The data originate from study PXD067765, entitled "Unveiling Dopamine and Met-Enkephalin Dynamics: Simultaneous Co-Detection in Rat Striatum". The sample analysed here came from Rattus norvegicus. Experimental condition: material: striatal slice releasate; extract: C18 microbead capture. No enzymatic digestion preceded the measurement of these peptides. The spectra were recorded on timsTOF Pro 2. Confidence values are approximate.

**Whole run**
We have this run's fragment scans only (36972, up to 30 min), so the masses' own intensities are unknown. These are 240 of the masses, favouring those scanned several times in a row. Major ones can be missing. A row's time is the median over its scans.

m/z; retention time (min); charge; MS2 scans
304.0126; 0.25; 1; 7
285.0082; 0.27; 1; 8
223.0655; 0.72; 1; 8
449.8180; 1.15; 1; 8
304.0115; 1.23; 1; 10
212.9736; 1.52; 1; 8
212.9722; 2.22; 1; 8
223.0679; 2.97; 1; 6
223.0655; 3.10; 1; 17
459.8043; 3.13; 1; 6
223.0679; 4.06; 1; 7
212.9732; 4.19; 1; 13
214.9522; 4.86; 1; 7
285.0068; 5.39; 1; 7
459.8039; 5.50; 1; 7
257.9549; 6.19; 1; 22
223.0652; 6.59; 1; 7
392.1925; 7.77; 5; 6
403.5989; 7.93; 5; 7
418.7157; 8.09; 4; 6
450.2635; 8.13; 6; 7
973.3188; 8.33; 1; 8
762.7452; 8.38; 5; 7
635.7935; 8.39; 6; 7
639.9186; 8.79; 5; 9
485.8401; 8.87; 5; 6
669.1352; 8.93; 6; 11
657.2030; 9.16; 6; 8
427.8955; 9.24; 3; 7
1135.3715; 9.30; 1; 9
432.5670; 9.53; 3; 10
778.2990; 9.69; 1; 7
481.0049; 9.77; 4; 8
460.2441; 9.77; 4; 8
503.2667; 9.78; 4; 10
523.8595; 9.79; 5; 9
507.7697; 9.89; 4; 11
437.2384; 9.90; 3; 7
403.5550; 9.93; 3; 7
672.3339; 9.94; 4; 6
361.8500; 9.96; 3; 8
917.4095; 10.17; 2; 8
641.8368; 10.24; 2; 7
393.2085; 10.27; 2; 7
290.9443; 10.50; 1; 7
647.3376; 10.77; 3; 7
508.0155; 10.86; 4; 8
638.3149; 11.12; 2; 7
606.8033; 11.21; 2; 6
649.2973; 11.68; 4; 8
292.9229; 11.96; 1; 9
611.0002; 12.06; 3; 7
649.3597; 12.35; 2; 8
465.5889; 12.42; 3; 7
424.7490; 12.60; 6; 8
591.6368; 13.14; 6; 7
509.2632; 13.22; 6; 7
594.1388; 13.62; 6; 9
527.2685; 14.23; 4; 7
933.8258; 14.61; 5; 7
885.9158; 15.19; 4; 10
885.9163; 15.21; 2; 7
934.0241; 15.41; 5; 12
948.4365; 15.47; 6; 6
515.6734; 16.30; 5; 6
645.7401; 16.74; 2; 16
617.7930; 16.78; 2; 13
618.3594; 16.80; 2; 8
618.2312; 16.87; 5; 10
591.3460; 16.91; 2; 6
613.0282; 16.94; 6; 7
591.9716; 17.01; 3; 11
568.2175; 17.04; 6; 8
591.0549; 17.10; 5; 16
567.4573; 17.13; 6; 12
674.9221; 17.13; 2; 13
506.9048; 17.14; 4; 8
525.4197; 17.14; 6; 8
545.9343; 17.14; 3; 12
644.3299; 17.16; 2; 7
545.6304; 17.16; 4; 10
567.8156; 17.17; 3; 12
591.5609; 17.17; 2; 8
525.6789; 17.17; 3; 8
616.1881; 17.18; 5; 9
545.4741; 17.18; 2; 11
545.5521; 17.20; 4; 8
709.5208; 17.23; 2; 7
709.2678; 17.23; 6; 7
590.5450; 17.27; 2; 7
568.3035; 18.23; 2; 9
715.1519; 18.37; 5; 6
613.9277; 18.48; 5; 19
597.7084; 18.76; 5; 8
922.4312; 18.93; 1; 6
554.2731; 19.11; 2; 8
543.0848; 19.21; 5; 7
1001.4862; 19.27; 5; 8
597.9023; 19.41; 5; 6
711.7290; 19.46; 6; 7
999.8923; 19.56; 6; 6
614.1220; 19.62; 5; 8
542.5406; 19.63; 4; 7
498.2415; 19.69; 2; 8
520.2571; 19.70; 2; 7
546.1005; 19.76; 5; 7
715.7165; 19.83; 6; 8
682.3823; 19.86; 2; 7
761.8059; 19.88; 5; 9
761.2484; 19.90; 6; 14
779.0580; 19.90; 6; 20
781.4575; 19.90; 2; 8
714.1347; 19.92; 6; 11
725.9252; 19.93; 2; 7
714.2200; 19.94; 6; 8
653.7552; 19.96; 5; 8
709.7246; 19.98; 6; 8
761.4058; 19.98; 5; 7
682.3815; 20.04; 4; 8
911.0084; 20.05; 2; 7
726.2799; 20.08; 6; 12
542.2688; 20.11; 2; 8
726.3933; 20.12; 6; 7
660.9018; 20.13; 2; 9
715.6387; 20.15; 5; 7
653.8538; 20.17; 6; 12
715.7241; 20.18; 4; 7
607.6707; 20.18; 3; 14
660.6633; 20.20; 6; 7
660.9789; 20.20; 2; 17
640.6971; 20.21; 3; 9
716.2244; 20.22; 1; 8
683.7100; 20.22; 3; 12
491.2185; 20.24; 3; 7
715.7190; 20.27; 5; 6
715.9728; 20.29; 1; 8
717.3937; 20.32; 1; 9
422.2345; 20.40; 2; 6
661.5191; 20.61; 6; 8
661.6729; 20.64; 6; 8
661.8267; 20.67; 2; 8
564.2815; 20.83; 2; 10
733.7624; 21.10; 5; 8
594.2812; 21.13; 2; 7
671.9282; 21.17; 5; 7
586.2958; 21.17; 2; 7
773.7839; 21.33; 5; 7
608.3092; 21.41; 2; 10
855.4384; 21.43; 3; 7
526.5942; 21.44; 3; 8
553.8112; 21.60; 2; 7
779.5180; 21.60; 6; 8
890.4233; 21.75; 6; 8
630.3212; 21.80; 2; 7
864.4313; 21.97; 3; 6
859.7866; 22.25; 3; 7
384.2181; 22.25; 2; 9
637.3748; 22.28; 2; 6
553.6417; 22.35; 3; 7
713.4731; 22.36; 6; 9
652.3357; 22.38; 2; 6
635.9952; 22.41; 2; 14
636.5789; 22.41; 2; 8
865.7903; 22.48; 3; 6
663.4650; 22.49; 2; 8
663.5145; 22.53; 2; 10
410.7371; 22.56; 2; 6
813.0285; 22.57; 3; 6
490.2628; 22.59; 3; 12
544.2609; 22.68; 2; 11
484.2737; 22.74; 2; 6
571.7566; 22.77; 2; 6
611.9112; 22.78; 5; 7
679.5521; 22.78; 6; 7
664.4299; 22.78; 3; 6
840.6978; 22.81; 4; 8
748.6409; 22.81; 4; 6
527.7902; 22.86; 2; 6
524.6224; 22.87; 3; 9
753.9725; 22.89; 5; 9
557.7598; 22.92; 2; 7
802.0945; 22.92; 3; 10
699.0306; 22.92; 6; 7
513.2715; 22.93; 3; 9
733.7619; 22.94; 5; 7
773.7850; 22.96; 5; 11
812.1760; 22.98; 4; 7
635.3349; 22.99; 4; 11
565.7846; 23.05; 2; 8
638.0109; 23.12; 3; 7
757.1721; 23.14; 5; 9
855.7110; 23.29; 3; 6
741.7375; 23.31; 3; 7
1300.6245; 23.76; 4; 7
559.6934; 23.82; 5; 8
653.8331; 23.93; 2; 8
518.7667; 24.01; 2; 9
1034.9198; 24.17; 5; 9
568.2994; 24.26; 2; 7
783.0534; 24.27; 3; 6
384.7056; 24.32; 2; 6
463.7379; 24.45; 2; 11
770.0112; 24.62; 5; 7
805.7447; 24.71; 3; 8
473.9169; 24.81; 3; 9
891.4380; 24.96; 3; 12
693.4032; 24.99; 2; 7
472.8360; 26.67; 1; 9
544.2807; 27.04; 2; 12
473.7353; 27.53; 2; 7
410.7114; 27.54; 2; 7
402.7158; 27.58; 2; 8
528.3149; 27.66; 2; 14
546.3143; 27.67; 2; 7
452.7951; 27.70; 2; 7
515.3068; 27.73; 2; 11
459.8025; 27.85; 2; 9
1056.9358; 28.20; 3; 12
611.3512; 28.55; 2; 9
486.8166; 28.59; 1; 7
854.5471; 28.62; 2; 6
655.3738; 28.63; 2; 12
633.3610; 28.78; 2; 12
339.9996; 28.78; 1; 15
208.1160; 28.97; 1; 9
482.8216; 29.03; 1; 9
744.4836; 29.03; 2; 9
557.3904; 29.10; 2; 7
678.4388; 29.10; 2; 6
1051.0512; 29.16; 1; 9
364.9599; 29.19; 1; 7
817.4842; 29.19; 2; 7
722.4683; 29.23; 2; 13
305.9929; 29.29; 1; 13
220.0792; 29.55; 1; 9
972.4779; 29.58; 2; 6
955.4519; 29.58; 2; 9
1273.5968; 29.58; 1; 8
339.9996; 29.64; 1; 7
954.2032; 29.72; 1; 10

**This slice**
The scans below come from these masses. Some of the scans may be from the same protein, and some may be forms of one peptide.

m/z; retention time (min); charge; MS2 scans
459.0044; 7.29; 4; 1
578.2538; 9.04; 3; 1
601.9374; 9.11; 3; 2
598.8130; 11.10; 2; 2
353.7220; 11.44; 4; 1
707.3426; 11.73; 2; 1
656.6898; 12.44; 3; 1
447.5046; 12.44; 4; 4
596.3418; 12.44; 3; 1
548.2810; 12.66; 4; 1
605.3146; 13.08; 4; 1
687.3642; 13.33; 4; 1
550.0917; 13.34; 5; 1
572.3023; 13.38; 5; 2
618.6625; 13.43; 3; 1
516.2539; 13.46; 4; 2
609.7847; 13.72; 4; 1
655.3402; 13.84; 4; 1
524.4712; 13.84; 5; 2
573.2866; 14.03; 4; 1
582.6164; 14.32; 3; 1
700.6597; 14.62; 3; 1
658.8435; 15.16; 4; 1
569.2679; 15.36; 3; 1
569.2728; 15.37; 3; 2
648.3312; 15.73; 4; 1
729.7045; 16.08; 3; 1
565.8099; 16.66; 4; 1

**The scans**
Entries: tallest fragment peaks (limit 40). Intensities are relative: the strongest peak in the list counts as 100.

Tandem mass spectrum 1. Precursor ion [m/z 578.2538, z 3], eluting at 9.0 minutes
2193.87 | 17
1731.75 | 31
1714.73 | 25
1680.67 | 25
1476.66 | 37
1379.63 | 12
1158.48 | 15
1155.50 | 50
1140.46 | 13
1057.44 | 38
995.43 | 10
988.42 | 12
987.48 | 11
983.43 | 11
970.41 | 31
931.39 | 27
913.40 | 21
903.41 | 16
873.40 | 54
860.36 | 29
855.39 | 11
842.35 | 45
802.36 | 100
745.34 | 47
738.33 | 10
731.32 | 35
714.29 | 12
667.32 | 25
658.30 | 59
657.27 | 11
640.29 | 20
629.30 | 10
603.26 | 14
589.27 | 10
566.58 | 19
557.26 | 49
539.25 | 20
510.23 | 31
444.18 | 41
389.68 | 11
Candidate: EQNRM(ox)GQAGSTISNSH
Probability correct: 99%
Peak assignments:
ion	m/z
y4	444.18
y5	557.26
y6	658.30
y7	745.34
y8	802.36
y9	873.40
y12 2+	603.26
y14 2+	738.33
b7	860.36
b8	931.39
b9	988.42
y5-H2O	539.25
y6-H2O	640.29
y9-H2O	855.39
y10-H2O	983.43
b4-H2O	510.23
b5-H2O	657.27
b6-H2O	714.29
b7-H2O	842.35
b8-H2O	913.40
b9-H2O	970.41
b10-H2O	1057.44
b11-H2O	1158.48
a8	903.41

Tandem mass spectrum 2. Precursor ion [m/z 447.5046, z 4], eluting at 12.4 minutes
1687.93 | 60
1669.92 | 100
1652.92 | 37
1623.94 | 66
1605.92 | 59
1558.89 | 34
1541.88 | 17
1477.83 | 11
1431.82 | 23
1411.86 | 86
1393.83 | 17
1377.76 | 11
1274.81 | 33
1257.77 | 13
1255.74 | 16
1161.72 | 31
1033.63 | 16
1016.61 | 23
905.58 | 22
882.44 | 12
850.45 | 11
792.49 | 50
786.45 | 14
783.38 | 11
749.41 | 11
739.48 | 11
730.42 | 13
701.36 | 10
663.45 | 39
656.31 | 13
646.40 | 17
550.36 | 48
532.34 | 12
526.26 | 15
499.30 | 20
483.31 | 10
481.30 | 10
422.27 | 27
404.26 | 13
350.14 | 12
Candidate: VEM(ox)HLKQIEIKKFK
Probability correct: 99%
Peak assignments:
ion	m/z
y3	422.27
y4	550.36
y5	663.45
y6	792.49
y7	905.58
y8	1033.63
y9	1161.72
y10	1274.81
y11	1411.86
y12	1558.89
y13	1687.93
b7	882.44
y3-H2O	404.26
y8-NH3	1016.61
y10-NH3	1257.77
y12-NH3	1541.88
y13-CH4SO	1623.94
y13-H2O	1669.92

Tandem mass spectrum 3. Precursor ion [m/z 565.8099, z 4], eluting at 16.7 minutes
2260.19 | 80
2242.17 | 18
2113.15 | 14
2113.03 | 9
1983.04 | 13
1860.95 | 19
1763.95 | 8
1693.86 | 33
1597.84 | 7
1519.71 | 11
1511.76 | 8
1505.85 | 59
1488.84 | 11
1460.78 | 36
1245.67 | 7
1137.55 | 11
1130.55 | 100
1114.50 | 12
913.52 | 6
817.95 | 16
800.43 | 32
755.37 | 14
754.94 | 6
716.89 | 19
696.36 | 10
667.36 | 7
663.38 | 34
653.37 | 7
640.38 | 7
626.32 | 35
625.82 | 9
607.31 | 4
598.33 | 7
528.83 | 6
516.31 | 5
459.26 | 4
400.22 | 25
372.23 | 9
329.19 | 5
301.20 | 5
Candidate: RTAAPEEPERLPLHVRFLE
Probability correct: 99%
Peak assignments:
ion	m/z
y5	663.38
y6	800.43
y7	913.52
y10 2+	640.38
y12	1505.85
y13 2+	817.95
y14	1763.95
y15	1860.95
b3	329.19
b4	400.22
b6	626.32
b7	755.37
b10	1137.55
b11 2+	625.82
b13	1460.78
b14	1597.84
b17 3+	667.36
b18	2113.15
y11-NH3 2+	696.36
y12-NH3	1488.84
b17-NH3	1983.04
a3	301.20
a4	372.23
a6	598.33
precursor	2260.19

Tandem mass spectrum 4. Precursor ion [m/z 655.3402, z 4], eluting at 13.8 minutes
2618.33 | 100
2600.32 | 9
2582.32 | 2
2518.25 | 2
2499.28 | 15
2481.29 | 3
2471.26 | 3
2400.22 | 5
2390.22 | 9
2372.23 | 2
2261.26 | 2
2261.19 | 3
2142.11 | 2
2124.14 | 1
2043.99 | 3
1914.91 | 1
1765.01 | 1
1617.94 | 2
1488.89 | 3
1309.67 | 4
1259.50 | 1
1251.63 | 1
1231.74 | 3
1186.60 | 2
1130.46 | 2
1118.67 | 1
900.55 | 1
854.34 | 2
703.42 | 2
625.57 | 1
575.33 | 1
Candidate: VEEHEETFEEKLVSTKKVEKVT
Probability correct: 99%
Peak assignments:
ion	m/z
y5	575.33
y6	703.42
y10	1118.67
y11	1231.74
y13	1488.89
y14	1617.94
y15	1765.01
y18	2124.14
y19	2261.19
y20	2390.22
b7	854.34
b9	1130.46
b10	1259.50
b17	2043.99
b20	2400.22
b21	2499.28
y20-H2O	2372.23
y20-H2O 2+	1186.60
y21-NH3 2+	1251.63
b21-H2O	2481.29
a21	2471.26
precursor 2+	1309.67
precursor	2618.33

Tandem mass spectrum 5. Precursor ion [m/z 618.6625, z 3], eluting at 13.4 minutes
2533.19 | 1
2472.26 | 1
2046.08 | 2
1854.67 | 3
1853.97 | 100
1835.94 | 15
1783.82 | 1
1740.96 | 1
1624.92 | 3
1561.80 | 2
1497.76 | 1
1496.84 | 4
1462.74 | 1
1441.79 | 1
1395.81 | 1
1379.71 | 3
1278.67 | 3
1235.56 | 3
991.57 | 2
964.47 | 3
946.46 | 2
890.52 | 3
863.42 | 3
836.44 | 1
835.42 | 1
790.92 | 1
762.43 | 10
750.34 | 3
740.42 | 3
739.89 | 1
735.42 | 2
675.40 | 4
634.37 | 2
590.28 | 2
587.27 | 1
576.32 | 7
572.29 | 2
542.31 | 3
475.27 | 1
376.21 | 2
Candidate: GGDGATKYITKSVTVTQK
Probability correct: 99%
Peak assignments:
ion	m/z
y3	376.21
y4	475.27
y5	576.32
y6	675.40
y7	762.43
y8	890.52
y9	991.57
y11 2+	634.37
y12	1395.81
y13	1496.84
y15	1624.92
y15 3+	542.31
b7	587.27
b8	750.34
b9	863.42
b10	964.47
b12 2+	590.28
b13	1278.67
b14	1379.71
b15 2+	739.89
y13-NH3 2+	740.42
b10-H2O	946.46
b16-H2O	1561.80
a9	835.42
precursor	1853.97

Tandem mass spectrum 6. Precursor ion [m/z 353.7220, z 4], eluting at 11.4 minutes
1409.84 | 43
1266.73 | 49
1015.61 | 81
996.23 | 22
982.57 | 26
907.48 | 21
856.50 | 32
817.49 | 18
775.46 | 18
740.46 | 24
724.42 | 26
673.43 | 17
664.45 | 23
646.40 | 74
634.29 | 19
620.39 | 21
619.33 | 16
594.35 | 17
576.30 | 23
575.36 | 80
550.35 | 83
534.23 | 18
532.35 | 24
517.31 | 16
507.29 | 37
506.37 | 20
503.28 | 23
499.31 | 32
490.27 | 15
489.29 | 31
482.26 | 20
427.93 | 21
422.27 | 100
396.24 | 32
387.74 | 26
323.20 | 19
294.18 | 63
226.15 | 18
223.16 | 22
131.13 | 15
Candidate: HLKQIEIKKFK
Probability correct: 98%
Peak assignments:
ion	m/z
y2	294.18
y3	422.27
y4	550.35
y8 2+	517.31
b4	507.29
b5	620.39
y4-H2O	532.35
y5-NH3	646.40
y6-NH3	775.46
y6-H2O 2+	387.74
y8-H2O	1015.61
b4-H2O	489.29
b4-NH3	490.27
a2	223.16
int. EIKK	499.31

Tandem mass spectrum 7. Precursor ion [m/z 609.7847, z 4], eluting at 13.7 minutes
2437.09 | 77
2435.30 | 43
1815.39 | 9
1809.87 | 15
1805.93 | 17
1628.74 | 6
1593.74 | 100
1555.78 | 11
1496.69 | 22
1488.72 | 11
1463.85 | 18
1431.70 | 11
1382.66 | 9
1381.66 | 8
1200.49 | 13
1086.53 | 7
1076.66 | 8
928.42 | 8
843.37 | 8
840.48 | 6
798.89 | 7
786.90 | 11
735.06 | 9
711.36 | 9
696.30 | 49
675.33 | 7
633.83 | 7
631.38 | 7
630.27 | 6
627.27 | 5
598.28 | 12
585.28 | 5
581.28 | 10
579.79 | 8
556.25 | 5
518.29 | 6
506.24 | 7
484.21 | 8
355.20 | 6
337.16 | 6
Candidate: HAQPFDFPDDNQNAKKVAAGHE
Probability correct: 90%
Peak assignments:
ion	m/z
y5	484.21
y7	711.36
y12 2+	633.83
y13	1381.66
y14	1496.69
y15	1593.74
y17 2+	928.42
b3	337.16
b5	581.28
b6	696.30
b7	843.37
b18 3+	675.33
y13 iso1	1382.66

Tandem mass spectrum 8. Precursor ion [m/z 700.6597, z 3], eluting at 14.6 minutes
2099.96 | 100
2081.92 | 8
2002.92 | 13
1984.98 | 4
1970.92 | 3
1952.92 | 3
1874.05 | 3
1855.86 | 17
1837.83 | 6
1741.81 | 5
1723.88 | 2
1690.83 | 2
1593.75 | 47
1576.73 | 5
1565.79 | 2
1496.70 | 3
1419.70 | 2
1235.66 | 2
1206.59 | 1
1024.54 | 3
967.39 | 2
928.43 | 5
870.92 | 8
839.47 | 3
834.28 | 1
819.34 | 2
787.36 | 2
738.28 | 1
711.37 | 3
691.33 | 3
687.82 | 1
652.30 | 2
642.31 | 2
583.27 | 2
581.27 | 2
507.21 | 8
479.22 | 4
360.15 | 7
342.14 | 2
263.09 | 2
Against scan 7, this peptide measures about 336.15 Da lighter. Recurring here: scan 7's y7, y14, y15 and y17 2+. Moved by the same mass: scan 7's b6 to 360.15 (b3 here), b7 to 507.21 (b4 here).
Candidate: PFDFPDDNQNAKKVAAGHE
Probability correct: 99%
Peak assignments:
ion	m/z
y3	342.14
y6	583.27
y7	711.37
y8	839.47
y10	1024.54
y13 2+	691.33
y14	1496.70
y15	1593.75
y16 2+	870.92
y17	1855.86
y17 2+	928.43
y18	2002.92
b3	360.15
b4	507.21
b18	1952.92
y15-NH3	1576.73
y17-H2O	1837.83
y18-H2O	1984.98
b16-NH3	1741.81
a4	479.22
precursor	2099.96

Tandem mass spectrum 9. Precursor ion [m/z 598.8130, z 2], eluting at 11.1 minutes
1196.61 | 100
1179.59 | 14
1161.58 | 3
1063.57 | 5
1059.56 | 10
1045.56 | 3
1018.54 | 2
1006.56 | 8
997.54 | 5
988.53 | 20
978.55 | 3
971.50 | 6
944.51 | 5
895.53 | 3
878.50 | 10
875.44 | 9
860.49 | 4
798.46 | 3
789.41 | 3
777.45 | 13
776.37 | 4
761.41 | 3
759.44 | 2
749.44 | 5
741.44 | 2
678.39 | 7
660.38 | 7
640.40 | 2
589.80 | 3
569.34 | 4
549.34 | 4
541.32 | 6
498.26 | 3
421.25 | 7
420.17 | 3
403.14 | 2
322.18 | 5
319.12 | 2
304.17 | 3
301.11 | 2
Candidate: HAIVKEVTQGD
Probability correct: 99%
Peak assignments:
ion	m/z
y3	319.12
y4	420.17
y7	776.37
y8	875.44
y9	988.53
y10	1059.56
b3	322.18
b4	421.25
b5	549.34
b6	678.39
b7	777.45
b8	878.50
b9	1006.56
b10	1063.57
y3-H2O	301.11
y4-NH3	403.14
y9-NH3	971.50
b3-H2O	304.17
b6-H2O	660.38
b7-H2O	759.44
b8-H2O	860.49
b10-H2O	1045.56
a9	978.55
precursor-H2O 2+	589.80
precursor	1196.61

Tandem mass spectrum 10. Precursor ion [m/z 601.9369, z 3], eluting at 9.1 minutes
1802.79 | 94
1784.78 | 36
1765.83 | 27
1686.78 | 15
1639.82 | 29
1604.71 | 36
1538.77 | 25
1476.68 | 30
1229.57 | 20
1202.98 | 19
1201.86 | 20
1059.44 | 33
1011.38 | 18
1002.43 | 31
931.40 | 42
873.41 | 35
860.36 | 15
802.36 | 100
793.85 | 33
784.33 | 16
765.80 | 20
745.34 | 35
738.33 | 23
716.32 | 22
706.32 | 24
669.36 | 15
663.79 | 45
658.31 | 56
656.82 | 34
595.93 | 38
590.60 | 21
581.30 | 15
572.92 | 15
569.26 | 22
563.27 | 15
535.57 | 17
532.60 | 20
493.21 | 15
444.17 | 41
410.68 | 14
Compared with scan 1, this peptide measures about 71.05 Da heavier. Shared peaks include scan 1's y4, y6, y7, y8, y9 and y14 2+. Moved by the same mass: scan 1's b7 to 931.40 (b8 here), b8 to 1002.43 (b9 here).
Candidate: AEQNRM(ox)GQAGSTISNSH
Probability correct: 90%
Peak assignments:
ion	m/z
y4	444.17
y6	658.31
y7	745.34
y8	802.36
y9	873.41
y14 2+	738.33
b8	931.40
b9	1002.43
b10	1059.44
y14-CH4SO 2+	706.32
y15-NH3 2+	793.85
b9-NH3 2+	493.21
precursor-H2O 3+	595.93

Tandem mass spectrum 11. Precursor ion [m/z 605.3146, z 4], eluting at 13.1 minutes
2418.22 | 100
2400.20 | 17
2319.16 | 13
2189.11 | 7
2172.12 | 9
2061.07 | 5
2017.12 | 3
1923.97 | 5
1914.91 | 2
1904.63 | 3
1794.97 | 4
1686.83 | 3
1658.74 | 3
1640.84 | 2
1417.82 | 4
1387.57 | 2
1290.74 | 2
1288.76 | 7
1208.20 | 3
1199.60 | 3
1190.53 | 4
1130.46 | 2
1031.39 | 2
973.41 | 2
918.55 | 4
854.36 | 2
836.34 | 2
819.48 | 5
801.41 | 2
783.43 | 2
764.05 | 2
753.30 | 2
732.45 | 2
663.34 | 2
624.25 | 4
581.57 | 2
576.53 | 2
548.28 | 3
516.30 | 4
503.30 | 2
Against scan 4, this peptide measures about 200.10 Da lighter. The peaks in common include that scan's b7 and b9. Moved by the same mass: scan 4's y10 to 918.55 (y8 here), y14 to 1417.82 (y12 here), y19 to 2061.07 (y17 here).
Candidate: VEEHEETFEEKLVSTKKVEK
Probability correct: 99%
Peak assignments:
ion	m/z
y4	503.30
y6	732.45
y7	819.48
y8	918.55
y9 2+	516.30
y11	1288.76
y12	1417.82
y15	1794.97
y16	1923.97
y17	2061.07
y18 4+	548.28
y19	2319.16
b5	624.25
b6	753.30
b7	854.36
b9	1130.46
b11	1387.57
b14	1686.83
y18-H2O	2172.12
b7-H2O	836.34
precursor	2418.22

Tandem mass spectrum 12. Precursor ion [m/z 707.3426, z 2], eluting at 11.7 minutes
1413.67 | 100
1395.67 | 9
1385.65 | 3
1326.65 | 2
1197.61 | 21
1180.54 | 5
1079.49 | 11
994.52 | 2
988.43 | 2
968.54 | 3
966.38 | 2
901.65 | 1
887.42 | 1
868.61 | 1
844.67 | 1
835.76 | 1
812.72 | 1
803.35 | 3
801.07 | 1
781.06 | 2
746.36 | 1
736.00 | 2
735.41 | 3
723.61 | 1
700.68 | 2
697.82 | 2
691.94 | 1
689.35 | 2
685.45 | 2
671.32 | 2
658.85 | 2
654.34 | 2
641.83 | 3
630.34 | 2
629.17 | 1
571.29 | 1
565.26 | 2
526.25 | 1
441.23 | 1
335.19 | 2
Candidate: SEGGDGATKYITKS
Probability correct: 99%
Peak assignments:
ion	m/z
y3	335.19
y9	968.54
y12	1197.61
y13	1326.65
b9	803.35
b10	966.38
b11	1079.49
b12	1180.54
precursor	1413.67

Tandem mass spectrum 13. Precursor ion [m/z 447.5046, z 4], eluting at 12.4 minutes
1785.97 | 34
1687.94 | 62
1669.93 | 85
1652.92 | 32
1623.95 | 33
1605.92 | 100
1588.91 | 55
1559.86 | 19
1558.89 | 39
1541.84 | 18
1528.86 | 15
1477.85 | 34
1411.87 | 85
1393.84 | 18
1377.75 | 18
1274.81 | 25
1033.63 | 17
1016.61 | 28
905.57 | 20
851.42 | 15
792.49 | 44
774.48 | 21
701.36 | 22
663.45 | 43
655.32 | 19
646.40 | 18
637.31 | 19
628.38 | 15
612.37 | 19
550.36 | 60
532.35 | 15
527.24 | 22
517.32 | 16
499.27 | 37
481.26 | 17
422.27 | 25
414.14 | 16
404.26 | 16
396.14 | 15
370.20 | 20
The same precursor as scan 2 and at about the same time. Recurring here: that scan's y5, y6, y7, y8, y10, y11, y12 and y13.
Candidate: VEM(ox)HLKQIEIKKFK
Probability correct: 99%
Peak assignments:
ion	m/z
y3	422.27
y4	550.36
y5	663.45
y6	792.49
y7	905.57
y8	1033.63
y8 2+	517.32
y10	1274.81
y11	1411.87
y12	1558.89
y13	1687.94
y3-H2O	404.26
y4-H2O	532.35
y6-H2O	774.48
y8-NH3	1016.61
y11-H2O	1393.84
y12-NH3	1541.84
y13-CH4SO	1623.95
y13-H2O	1669.93
int. EM(ox)H	414.14
int. KQIE	499.27

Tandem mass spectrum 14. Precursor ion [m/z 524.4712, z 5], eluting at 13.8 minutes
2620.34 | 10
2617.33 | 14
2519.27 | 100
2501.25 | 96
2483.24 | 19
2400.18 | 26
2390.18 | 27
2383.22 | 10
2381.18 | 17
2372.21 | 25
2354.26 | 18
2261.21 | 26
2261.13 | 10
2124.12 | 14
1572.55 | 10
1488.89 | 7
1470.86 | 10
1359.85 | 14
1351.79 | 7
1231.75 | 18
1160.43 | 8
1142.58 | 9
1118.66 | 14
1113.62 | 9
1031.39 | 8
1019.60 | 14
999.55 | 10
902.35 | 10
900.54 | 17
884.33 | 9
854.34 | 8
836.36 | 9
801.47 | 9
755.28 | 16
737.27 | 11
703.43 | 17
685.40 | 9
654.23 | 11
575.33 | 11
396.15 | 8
The same neutral mass as scan 4, in a different charge state and at about the same time. Shared peaks include that scan's y5, y6, y10, y11, y13, y18, y19 and y20.
Candidate: VEEHEETFEEKLVSTKKVEKVT
Probability correct: 99%
Peak assignments:
ion	m/z
y5	575.33
y6	703.43
y9	1019.60
y10	1118.66
y11	1231.75
y12	1359.85
y13	1488.89
y18	2124.12
y19	2261.21
y20	2390.18
y21	2519.27
b7	854.34
b20	2400.18
y6-H2O	685.40
y13-H2O	1470.86
y20-H2O	2372.21
y21-H2O	2501.25
b20-NH3	2383.22
int. EEH	396.15

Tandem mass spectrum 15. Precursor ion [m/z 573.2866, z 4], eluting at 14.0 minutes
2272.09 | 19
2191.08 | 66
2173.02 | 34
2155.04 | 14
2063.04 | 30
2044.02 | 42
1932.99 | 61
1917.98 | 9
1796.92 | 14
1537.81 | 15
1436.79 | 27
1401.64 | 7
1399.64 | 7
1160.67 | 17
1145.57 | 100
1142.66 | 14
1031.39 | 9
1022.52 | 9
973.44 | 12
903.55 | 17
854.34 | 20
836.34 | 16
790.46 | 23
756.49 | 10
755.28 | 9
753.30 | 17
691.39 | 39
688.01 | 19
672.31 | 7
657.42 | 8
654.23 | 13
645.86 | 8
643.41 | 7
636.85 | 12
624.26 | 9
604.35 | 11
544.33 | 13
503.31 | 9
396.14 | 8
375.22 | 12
Compared with scan 11, this peptide measures about 128.11 Da lighter. Recurring here: that scan's b5, b6 and b7. Moved by the same mass: that scan's y6 to 604.35 (y5 here), y11 to 1160.67 (y10 here), y17 to 1932.99 (y16 here), y19 to 2191.08 (y18 here).
Candidate: VEEHEETFEEKLVSTKKVE
Probability correct: 99%
Peak assignments:
ion	m/z
y3	375.22
y4	503.31
y5	604.35
y6	691.39
y7	790.46
y8	903.55
y10	1160.67
y12	1436.79
y13	1537.81
y16	1932.99
y17 3+	688.01
y18	2191.08
b5	624.26
b6	753.30
b7	854.34
b17	2044.02
b17 2+	1022.52
y10-H2O	1142.66
y11-NH3 2+	636.85
y18-H2O	2173.02
b7-H2O	836.34
precursor 2+	1145.57
int. EEH	396.14

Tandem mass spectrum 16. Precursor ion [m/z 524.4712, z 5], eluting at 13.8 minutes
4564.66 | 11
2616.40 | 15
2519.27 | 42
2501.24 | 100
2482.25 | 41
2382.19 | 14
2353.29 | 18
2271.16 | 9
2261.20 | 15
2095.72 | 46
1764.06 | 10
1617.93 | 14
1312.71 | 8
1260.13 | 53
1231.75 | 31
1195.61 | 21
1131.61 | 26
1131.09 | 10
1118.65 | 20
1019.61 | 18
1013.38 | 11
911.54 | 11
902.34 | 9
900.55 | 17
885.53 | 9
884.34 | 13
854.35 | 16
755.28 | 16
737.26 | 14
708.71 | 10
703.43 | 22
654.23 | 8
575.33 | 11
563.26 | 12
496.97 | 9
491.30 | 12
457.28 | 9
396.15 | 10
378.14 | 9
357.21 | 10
Same precursor as scan 14 and at about the same time. Shared peaks include scan 14's b7, y5, y6, y9, y10, y11, y19 and y21.
Candidate: VEEHEETFEEKLVSTKKVEKVT
Probability correct: 99%
Peak assignments:
ion	m/z
y5	575.33
y6	703.43
y9	1019.61
y10	1118.65
y11	1231.75
y13 3+	496.97
y14	1617.93
y18 3+	708.71
y19	2261.20
y19 2+	1131.09
y20 2+	1195.61
y21	2519.27
y21 2+	1260.13
b7	854.35
y21-H2O	2501.24
b20-H2O	2382.19
b21-NH3	2482.25
int. KVE	357.21
int. EEH-H2O	378.14
int. EEH	396.15
y19 2+ iso1	1131.61

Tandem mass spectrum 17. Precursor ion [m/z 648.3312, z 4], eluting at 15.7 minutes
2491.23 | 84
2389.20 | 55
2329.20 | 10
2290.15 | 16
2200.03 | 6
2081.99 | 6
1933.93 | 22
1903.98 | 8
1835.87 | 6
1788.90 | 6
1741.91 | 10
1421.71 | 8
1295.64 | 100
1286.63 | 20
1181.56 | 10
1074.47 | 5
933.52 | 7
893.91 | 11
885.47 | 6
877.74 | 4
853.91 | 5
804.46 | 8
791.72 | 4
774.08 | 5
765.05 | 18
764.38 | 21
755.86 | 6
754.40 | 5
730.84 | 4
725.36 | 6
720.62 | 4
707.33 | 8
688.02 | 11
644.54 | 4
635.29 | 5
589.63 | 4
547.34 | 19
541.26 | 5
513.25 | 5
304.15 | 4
Candidate: VTVTQKVEEHEETFEEKLVSTK
Probability correct: 90%
Peak assignments:
ion	m/z
y5	547.34
y7	804.46
y8	933.52
y16	1933.93
y17 3+	688.02
y19 3+	764.38
y21	2491.23
b8	885.47
b13 2+	755.86
b15 2+	893.91
y12-H2O	1421.71
precursor 2+	1295.64

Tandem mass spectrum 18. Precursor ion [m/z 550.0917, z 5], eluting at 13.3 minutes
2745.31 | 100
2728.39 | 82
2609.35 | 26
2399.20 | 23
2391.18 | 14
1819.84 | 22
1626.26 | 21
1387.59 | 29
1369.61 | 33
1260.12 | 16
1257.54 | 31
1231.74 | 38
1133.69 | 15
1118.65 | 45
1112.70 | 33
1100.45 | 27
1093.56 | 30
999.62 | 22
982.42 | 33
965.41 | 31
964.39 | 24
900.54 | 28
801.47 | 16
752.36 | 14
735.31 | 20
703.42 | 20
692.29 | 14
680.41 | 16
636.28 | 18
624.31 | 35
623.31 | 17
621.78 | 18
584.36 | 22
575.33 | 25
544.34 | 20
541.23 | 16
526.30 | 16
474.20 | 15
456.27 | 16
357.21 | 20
Relative to scan 4, this peptide measures about 128.09 Da heavier. Shared peaks include that scan's y5, y6, y10 and y11. Shifted by that mass: that scan's b7 to 982.42 (b8 here), b10 to 1387.59 (b11 here).
Candidate: KVEEHEETFEEKLVSTKKVEKVT
Probability correct: 90%
Peak assignments:
ion	m/z
y5	575.33
y6	703.42
y10	1118.65
y11	1231.74
y12 2+	680.41
y21 2+	1260.12
b3	357.21
b5	623.31
b6	752.36
b8	982.42
b11	1387.59
b6-NH3	735.31
b8-H2O	964.39
b8-NH3	965.41
b11-H2O	1369.61
b22-H2O	2609.35
int. VEKV	456.27

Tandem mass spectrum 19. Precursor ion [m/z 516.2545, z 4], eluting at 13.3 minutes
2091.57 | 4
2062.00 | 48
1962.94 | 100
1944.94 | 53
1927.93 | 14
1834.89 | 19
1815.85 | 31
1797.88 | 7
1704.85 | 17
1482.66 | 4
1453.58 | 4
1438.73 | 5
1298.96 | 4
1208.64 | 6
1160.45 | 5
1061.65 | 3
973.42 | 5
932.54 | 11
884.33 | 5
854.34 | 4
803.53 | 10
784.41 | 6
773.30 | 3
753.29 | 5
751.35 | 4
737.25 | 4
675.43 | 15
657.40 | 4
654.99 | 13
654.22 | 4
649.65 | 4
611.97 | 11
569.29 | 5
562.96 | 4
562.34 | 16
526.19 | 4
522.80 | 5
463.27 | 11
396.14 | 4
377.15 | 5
Against scan 15, this peptide measures about 228.13 Da lighter. Shared peaks include that scan's b6 and b7. Shifted by that mass: that scan's y6 to 463.27 (y4 here), y7 to 562.34 (y5 here), y8 to 675.43 (y6 here), y12 to 1208.64 (y10 here), y16 to 1704.85 (y14 here).
Candidate: VEEHEETFEEKLVSTKK
Probability correct: 99%
Peak assignments:
ion	m/z
y4	463.27
y5	562.34
y6	675.43
y7	803.53
y10	1208.64
y12	1438.73
y13 2+	784.41
y14	1704.85
y15 3+	611.97
y16	1962.94
y16 3+	654.99
b6	753.29
b6 2+	377.15
b7	854.34
y9-NH3 2+	522.80
y15-H2O	1815.85
y16-H2O	1944.94
b12-H2O	1482.66
precursor	2062.00
int. EEH	396.14

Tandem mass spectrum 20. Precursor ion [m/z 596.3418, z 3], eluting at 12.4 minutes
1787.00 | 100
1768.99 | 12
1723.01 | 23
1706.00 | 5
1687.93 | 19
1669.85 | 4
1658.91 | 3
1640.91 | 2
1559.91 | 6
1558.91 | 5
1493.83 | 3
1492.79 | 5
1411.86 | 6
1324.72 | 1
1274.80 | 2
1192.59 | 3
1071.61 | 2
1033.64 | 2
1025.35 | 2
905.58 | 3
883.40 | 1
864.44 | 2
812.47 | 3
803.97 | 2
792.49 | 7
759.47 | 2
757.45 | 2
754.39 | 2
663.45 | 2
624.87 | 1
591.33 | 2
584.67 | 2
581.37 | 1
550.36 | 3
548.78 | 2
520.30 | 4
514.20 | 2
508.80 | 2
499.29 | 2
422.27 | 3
The same neutral mass as scan 2, at another charge and at about the same time. Shared peaks include scan 2's y5, y6, y7, y8, y10, y11, y12 and y13.
Candidate: VEM(ox)HLKQIEIKKFK
Probability correct: 99%
Peak assignments:
ion	m/z
y3	422.27
y4	550.36
y5	663.45
y6	792.49
y7	905.58
y8	1033.64
y9 2+	581.37
y10	1274.80
y11	1411.86
y12	1558.91
y12 3+	520.30
y13	1687.93
b6	754.39
b12	1493.83
b13	1640.91
y8-NH3 2+	508.80
b7-H2O	864.44
precursor	1787.00
y12 iso1	1559.91

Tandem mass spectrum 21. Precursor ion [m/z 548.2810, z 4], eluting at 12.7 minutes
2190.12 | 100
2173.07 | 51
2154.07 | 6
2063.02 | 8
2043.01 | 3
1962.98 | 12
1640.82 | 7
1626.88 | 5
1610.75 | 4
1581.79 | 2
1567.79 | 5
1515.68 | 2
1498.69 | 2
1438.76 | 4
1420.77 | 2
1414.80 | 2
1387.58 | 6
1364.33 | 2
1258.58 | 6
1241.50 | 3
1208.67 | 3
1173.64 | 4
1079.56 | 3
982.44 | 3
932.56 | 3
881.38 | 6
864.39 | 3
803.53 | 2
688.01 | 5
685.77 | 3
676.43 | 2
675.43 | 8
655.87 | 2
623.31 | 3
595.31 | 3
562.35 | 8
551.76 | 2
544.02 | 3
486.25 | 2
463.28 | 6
Compared with scan 19, this peptide measures about 128.11 Da heavier. Recurring here: that scan's y4, y5, y6, y7, y12 and y16. Shifted by that mass: that scan's b6 to 881.38 (b7 here), b7 to 982.44 (b8 here).
Candidate: KVEEHEETFEEKLVSTKK
Probability correct: 99%
Peak assignments:
ion	m/z
y4	463.28
y5	562.35
y6	675.43
y7	803.53
y8	932.56
y10	1208.67
y12	1438.76
y13	1567.79
y16	1962.98
y17 3+	688.01
b4	486.25
b5	623.31
b7	881.38
b8	982.44
b10	1258.58
b11	1387.58
b12	1515.68
y12-H2O	1420.77
b7-NH3	864.39
b10-NH3	1241.50
b11-NH3 2+	685.77
b12-NH3	1498.69
b13-H2O	1610.75
a5	595.31
precursor-NH3 4+	544.02
precursor	2190.12
y6 iso1	676.43

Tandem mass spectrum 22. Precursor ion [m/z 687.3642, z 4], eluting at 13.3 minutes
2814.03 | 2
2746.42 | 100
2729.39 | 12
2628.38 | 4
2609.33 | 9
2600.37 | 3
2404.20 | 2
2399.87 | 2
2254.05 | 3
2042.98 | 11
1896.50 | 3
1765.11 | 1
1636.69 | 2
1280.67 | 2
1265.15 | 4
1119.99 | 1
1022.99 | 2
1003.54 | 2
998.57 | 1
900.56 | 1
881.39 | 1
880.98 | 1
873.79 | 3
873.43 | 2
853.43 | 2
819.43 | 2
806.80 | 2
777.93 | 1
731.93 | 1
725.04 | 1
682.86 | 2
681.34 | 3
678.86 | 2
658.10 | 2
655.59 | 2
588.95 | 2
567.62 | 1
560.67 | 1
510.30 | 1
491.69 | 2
Candidate: KVEEHEETFEEKLVSTKKVEKVT
Probability correct: 60%
Peak assignments:
ion	m/z
y9 2+	510.30
y22 3+	873.43
b7	881.39
y22-H2O	2600.37
b22-H2O	2609.33
precursor-H2O 4+	682.86
precursor	2746.42

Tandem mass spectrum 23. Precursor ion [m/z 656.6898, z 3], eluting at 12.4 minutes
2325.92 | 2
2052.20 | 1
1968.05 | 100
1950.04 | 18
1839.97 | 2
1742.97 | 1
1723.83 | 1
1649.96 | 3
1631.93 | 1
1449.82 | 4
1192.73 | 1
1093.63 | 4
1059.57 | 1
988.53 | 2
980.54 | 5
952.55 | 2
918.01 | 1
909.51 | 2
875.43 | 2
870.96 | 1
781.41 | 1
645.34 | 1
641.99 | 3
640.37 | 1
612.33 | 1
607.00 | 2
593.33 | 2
Relative to scan 9, this peptide measures about 771.44 Da heavier. Recurring here: scan 9's y8, y9 and y10. Shifted by that mass: scan 9's b3 to 1093.63 (b10 here), b6 to 1449.82 (b13 here), b8 to 1649.96 (b15 here).
Candidate: KVEKVTSHAIVKEVTQGD
Probability correct: 99%
Peak assignments:
ion	m/z
y8	875.43
y9	988.53
y10	1059.57
y16 2+	870.96
y17	1839.97
b8	909.51
b9	980.54
b10	1093.63
b11	1192.73
b13	1449.82
b15	1649.96
b17 2+	918.01
y16-NH3	1723.83
b15-H2O	1631.93
a9	952.55
precursor	1968.05

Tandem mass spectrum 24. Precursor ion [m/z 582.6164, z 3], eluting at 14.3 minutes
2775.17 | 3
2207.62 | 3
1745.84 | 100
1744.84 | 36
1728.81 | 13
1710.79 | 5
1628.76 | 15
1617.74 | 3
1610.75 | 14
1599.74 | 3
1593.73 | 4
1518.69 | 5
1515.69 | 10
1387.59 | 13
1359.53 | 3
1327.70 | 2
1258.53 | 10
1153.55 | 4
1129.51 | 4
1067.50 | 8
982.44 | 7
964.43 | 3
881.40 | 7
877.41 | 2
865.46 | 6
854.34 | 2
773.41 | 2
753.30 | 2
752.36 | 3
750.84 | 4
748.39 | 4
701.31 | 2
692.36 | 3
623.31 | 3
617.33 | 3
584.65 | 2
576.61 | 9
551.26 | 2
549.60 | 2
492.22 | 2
Relative to scan 21, the neutral mass is about 444.27 Da lighter. Shared peaks include scan 21's b5, b7, b8, b11 and b12. Moved by the same mass: scan 21's y16 to 1518.69 (y12 here).
Candidate: KVEEHEETFEEKLV
Probability correct: 99%
Peak assignments:
ion	m/z
y5	617.33
y7	865.46
y12	1518.69
y13	1617.74
b5	623.31
b6	752.36
b7	881.40
b8	982.44
b9	1129.51
b10	1258.53
b11	1387.59
b12	1515.69
b13	1628.76
y12-H2O 2+	750.84
y13-H2O	1599.74
b8-H2O	964.43
b13-H2O	1610.75
precursor-H2O 3+	576.61
precursor	1745.84

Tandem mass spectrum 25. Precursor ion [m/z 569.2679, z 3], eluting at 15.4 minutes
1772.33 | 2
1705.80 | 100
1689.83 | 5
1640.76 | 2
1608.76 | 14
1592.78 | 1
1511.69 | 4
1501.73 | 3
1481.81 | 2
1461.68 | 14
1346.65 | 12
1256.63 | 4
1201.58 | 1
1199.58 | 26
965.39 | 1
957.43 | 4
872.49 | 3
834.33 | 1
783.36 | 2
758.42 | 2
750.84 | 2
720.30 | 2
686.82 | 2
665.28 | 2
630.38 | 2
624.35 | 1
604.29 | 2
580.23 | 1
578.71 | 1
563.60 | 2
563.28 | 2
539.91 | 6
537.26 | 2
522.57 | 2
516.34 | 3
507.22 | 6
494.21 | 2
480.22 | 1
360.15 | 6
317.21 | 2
Relative to scan 8, this peptide measures about 394.18 Da lighter. Shared peaks include that scan's b3 and b4. Shifted by that mass: that scan's y15 to 1199.58 (y11 here), y17 to 1461.68 (y13 here), y18 to 1608.76 (y14 here).
Candidate: PFDFPDDNQNAKKVA
Probability correct: 99%
Peak assignments:
ion	m/z
y3	317.21
y5	516.34
y6	630.38
y7	758.42
y8	872.49
y11	1199.58
y12	1346.65
y13	1461.68
y14	1608.76
b3	360.15
b4	507.22
b5	604.29
b7	834.33
b12-NH3 2+	686.82
b13-NH3 2+	750.84
precursor-H2O 3+	563.28
precursor-NH3 3+	563.60
precursor	1705.80

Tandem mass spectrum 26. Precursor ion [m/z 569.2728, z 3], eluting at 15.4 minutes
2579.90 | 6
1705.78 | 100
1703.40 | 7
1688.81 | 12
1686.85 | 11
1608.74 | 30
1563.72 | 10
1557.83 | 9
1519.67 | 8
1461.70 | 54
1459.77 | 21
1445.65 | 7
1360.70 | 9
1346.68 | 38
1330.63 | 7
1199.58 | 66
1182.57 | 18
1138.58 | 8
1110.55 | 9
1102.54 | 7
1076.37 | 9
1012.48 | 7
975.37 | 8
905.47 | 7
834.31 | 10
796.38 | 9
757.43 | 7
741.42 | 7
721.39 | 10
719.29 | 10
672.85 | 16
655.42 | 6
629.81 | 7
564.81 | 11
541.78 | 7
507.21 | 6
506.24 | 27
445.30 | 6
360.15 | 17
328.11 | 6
Same precursor as scan 25 and at about the same time. The peaks in common include that scan's b3, b4, y11, y12, y13 and y14.
Candidate: PFDFPDDNQNAKKVA
Probability correct: 99%
Peak assignments:
ion	m/z
y4	445.30
y10	1102.54
y11	1199.58
y12	1346.68
y13	1461.70
y14	1608.74
b3	360.15
b4	507.21
b6	719.29
b7	834.31
b9	1076.37
y7-NH3	741.42
y11-NH3	1182.57
y14-NH3 2+	796.38
precursor	1705.78
int. PDD	328.11

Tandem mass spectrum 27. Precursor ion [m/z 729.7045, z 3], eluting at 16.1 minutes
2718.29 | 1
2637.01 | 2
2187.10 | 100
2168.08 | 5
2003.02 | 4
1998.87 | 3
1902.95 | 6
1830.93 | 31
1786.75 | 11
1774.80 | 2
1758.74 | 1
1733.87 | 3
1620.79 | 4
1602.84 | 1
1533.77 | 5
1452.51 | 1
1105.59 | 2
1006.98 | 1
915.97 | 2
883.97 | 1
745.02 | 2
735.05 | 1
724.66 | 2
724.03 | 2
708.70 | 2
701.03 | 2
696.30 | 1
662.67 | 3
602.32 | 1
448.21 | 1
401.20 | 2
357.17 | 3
Candidate: SPTAPLSPM(ox)SPPGYKLVTGDR
Probability correct: 90%
Peak assignments:
ion	m/z
y4	448.21
y10	1105.59
y14	1533.77
y15	1620.79
y16	1733.87
y17	1830.93
y17 2+	915.97
y19	2003.02
b4	357.17
b20 2+	1006.98
y17-CH4SO 2+	883.97
precursor-NH3 3+	724.03
precursor	2187.10

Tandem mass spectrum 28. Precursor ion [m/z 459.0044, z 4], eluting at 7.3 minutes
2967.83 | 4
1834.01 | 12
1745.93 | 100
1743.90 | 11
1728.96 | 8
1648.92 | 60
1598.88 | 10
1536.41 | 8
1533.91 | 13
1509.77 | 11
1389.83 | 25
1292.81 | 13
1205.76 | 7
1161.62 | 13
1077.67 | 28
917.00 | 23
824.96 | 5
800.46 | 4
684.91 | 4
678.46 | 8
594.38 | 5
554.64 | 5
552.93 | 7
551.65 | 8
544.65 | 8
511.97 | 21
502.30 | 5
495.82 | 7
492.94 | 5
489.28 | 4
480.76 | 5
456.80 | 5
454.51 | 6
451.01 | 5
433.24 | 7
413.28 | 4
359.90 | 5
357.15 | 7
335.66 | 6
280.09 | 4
Candidate: SPDGSPSKSPSKKKKKF
Probability correct: 99%
Peak assignments:
ion	m/z
y5	678.46
y8 2+	495.82
y9	1077.67
y9 3+	359.90
y10	1205.76
y11	1292.81
y12	1389.83
y14	1533.91
y14 3+	511.97
y15	1648.92
y15 2+	824.96
y16	1745.93
y10-H2O 2+	594.38
y16-NH3	1728.96
precursor-H2O 4+	454.51
precursor 2+	917.00

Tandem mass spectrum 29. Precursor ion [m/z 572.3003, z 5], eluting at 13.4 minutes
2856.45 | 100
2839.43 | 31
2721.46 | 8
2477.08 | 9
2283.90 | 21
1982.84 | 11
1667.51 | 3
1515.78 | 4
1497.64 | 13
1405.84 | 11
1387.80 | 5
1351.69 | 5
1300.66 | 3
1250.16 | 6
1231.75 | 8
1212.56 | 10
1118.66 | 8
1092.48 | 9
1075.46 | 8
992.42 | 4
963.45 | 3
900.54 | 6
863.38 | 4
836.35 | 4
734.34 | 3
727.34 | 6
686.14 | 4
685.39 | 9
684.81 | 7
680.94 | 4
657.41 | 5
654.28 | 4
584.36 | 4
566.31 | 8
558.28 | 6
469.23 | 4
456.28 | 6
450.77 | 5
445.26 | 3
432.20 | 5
Against scan 18, the neutral mass is about 111.04 Da heavier. Shared peaks include scan 18's y10 and y11. Moved by the same mass: scan 18's b5 to 734.34 (b6 here).
Candidate: (pyro)-QKVEEHEETFEEKLVSTKKVEKVT
Probability correct: 90%
Peak assignments:
ion	m/z
y10	1118.66
y11	1231.75
b6	734.34
b7	863.38
b7 2+	432.20
b8	992.42
b16 2+	963.45
y22-H2O 2+	1300.66
b9-H2O	1075.46

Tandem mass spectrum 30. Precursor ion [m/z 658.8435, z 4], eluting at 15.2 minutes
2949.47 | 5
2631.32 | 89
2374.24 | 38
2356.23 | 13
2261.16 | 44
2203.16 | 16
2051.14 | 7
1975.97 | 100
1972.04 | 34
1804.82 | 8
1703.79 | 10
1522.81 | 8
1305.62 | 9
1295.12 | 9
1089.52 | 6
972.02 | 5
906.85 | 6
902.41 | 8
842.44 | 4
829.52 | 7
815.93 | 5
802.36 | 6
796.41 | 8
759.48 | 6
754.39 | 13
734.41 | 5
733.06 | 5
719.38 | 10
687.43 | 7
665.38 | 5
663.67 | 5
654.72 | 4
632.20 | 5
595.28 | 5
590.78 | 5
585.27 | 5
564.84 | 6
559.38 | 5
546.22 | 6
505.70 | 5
Candidate: (pyro)-QFLGDEETVRKAM(ox)EAVAAQGKVKK
Probability correct: 90%
Peak assignments:
ion	m/z
y5	559.38
y6	687.43
y8	829.52
y11 2+	564.84
y21	2261.16
y21 3+	754.39
y22	2374.24
b16 2+	902.41
y18-NH3 2+	972.02
y22-H2O	2356.23

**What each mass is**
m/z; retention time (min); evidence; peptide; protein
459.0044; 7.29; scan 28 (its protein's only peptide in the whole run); SPDGSPSKSPSKKKKKF; Add3 (rests on one peptide)
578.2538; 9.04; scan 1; EQNRM(ox)GQAGSTISNSH; Gja1
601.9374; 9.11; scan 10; AEQNRM(ox)GQAGSTISNSH; Gja1
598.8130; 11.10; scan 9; HAIVKEVTQGD; Nefm
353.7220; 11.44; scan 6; HLKQIEIKKFK; Gja1
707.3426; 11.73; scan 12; SEGGDGATKYITKS; Nefm
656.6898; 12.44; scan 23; KVEKVTSHAIVKEVTQGD; Nefm
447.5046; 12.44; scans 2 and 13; VEM(ox)HLKQIEIKKFK; Gja1
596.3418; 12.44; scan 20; VEM(ox)HLKQIEIKKFK; Gja1
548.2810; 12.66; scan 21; KVEEHEETFEEKLVSTKK; Nefm
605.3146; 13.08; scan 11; VEEHEETFEEKLVSTKKVEK; Nefm
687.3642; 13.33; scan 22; KVEEHEETFEEKLVSTKKVEKVT (uncertain); Nefm, if the peptide is right
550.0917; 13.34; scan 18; KVEEHEETFEEKLVSTKKVEKVT; Nefm
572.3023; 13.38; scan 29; (pyro)-QKVEEHEETFEEKLVSTKKVEKVT; Nefm
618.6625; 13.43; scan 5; GGDGATKYITKSVTVTQK; Nefm
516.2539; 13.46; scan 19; VEEHEETFEEKLVSTKK; Nefm
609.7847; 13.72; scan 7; HAQPFDFPDDNQNAKKVAAGHE; Gja1
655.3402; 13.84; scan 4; VEEHEETFEEKLVSTKKVEKVT; Nefm
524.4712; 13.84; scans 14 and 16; VEEHEETFEEKLVSTKKVEKVT; Nefm
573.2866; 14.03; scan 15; VEEHEETFEEKLVSTKKVE; Nefm
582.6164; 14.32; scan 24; KVEEHEETFEEKLV; Nefm
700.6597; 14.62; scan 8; PFDFPDDNQNAKKVAAGHE; Gja1
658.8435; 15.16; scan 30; (pyro)-QFLGDEETVRKAM(ox)EAVAAQGKVKK; Pgam1
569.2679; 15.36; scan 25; PFDFPDDNQNAKKVA; Gja1
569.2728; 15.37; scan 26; PFDFPDDNQNAKKVA; Gja1
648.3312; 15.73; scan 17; VTVTQKVEEHEETFEEKLVSTK; Nefm
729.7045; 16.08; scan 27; SPTAPLSPM(ox)SPPGYKLVTGDR; Gja1
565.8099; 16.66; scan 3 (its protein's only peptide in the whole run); RTAAPEEPERLPLHVRFLE; Shank1 (rests on one peptide)

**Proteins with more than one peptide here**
- Scans 1, 2, 6, 7, 8, 10, 13, 20, 25, 26 and 27: 8 peptides of Gap junction alpha-1 protein (Gja1, P08050). These scans cover residues 123-136, 273-293 and 315-352 of its 382 residues.
- Scans 4, 5, 9, 11, 12, 14, 15, 16, 17, 18, 19, 21, 23, 24 and 29: 13 peptides of Neurofilament medium polypeptide (Nefm, P12839). These scans cover residues 793-846 of its 846 residues. Scan 22 may belong here too.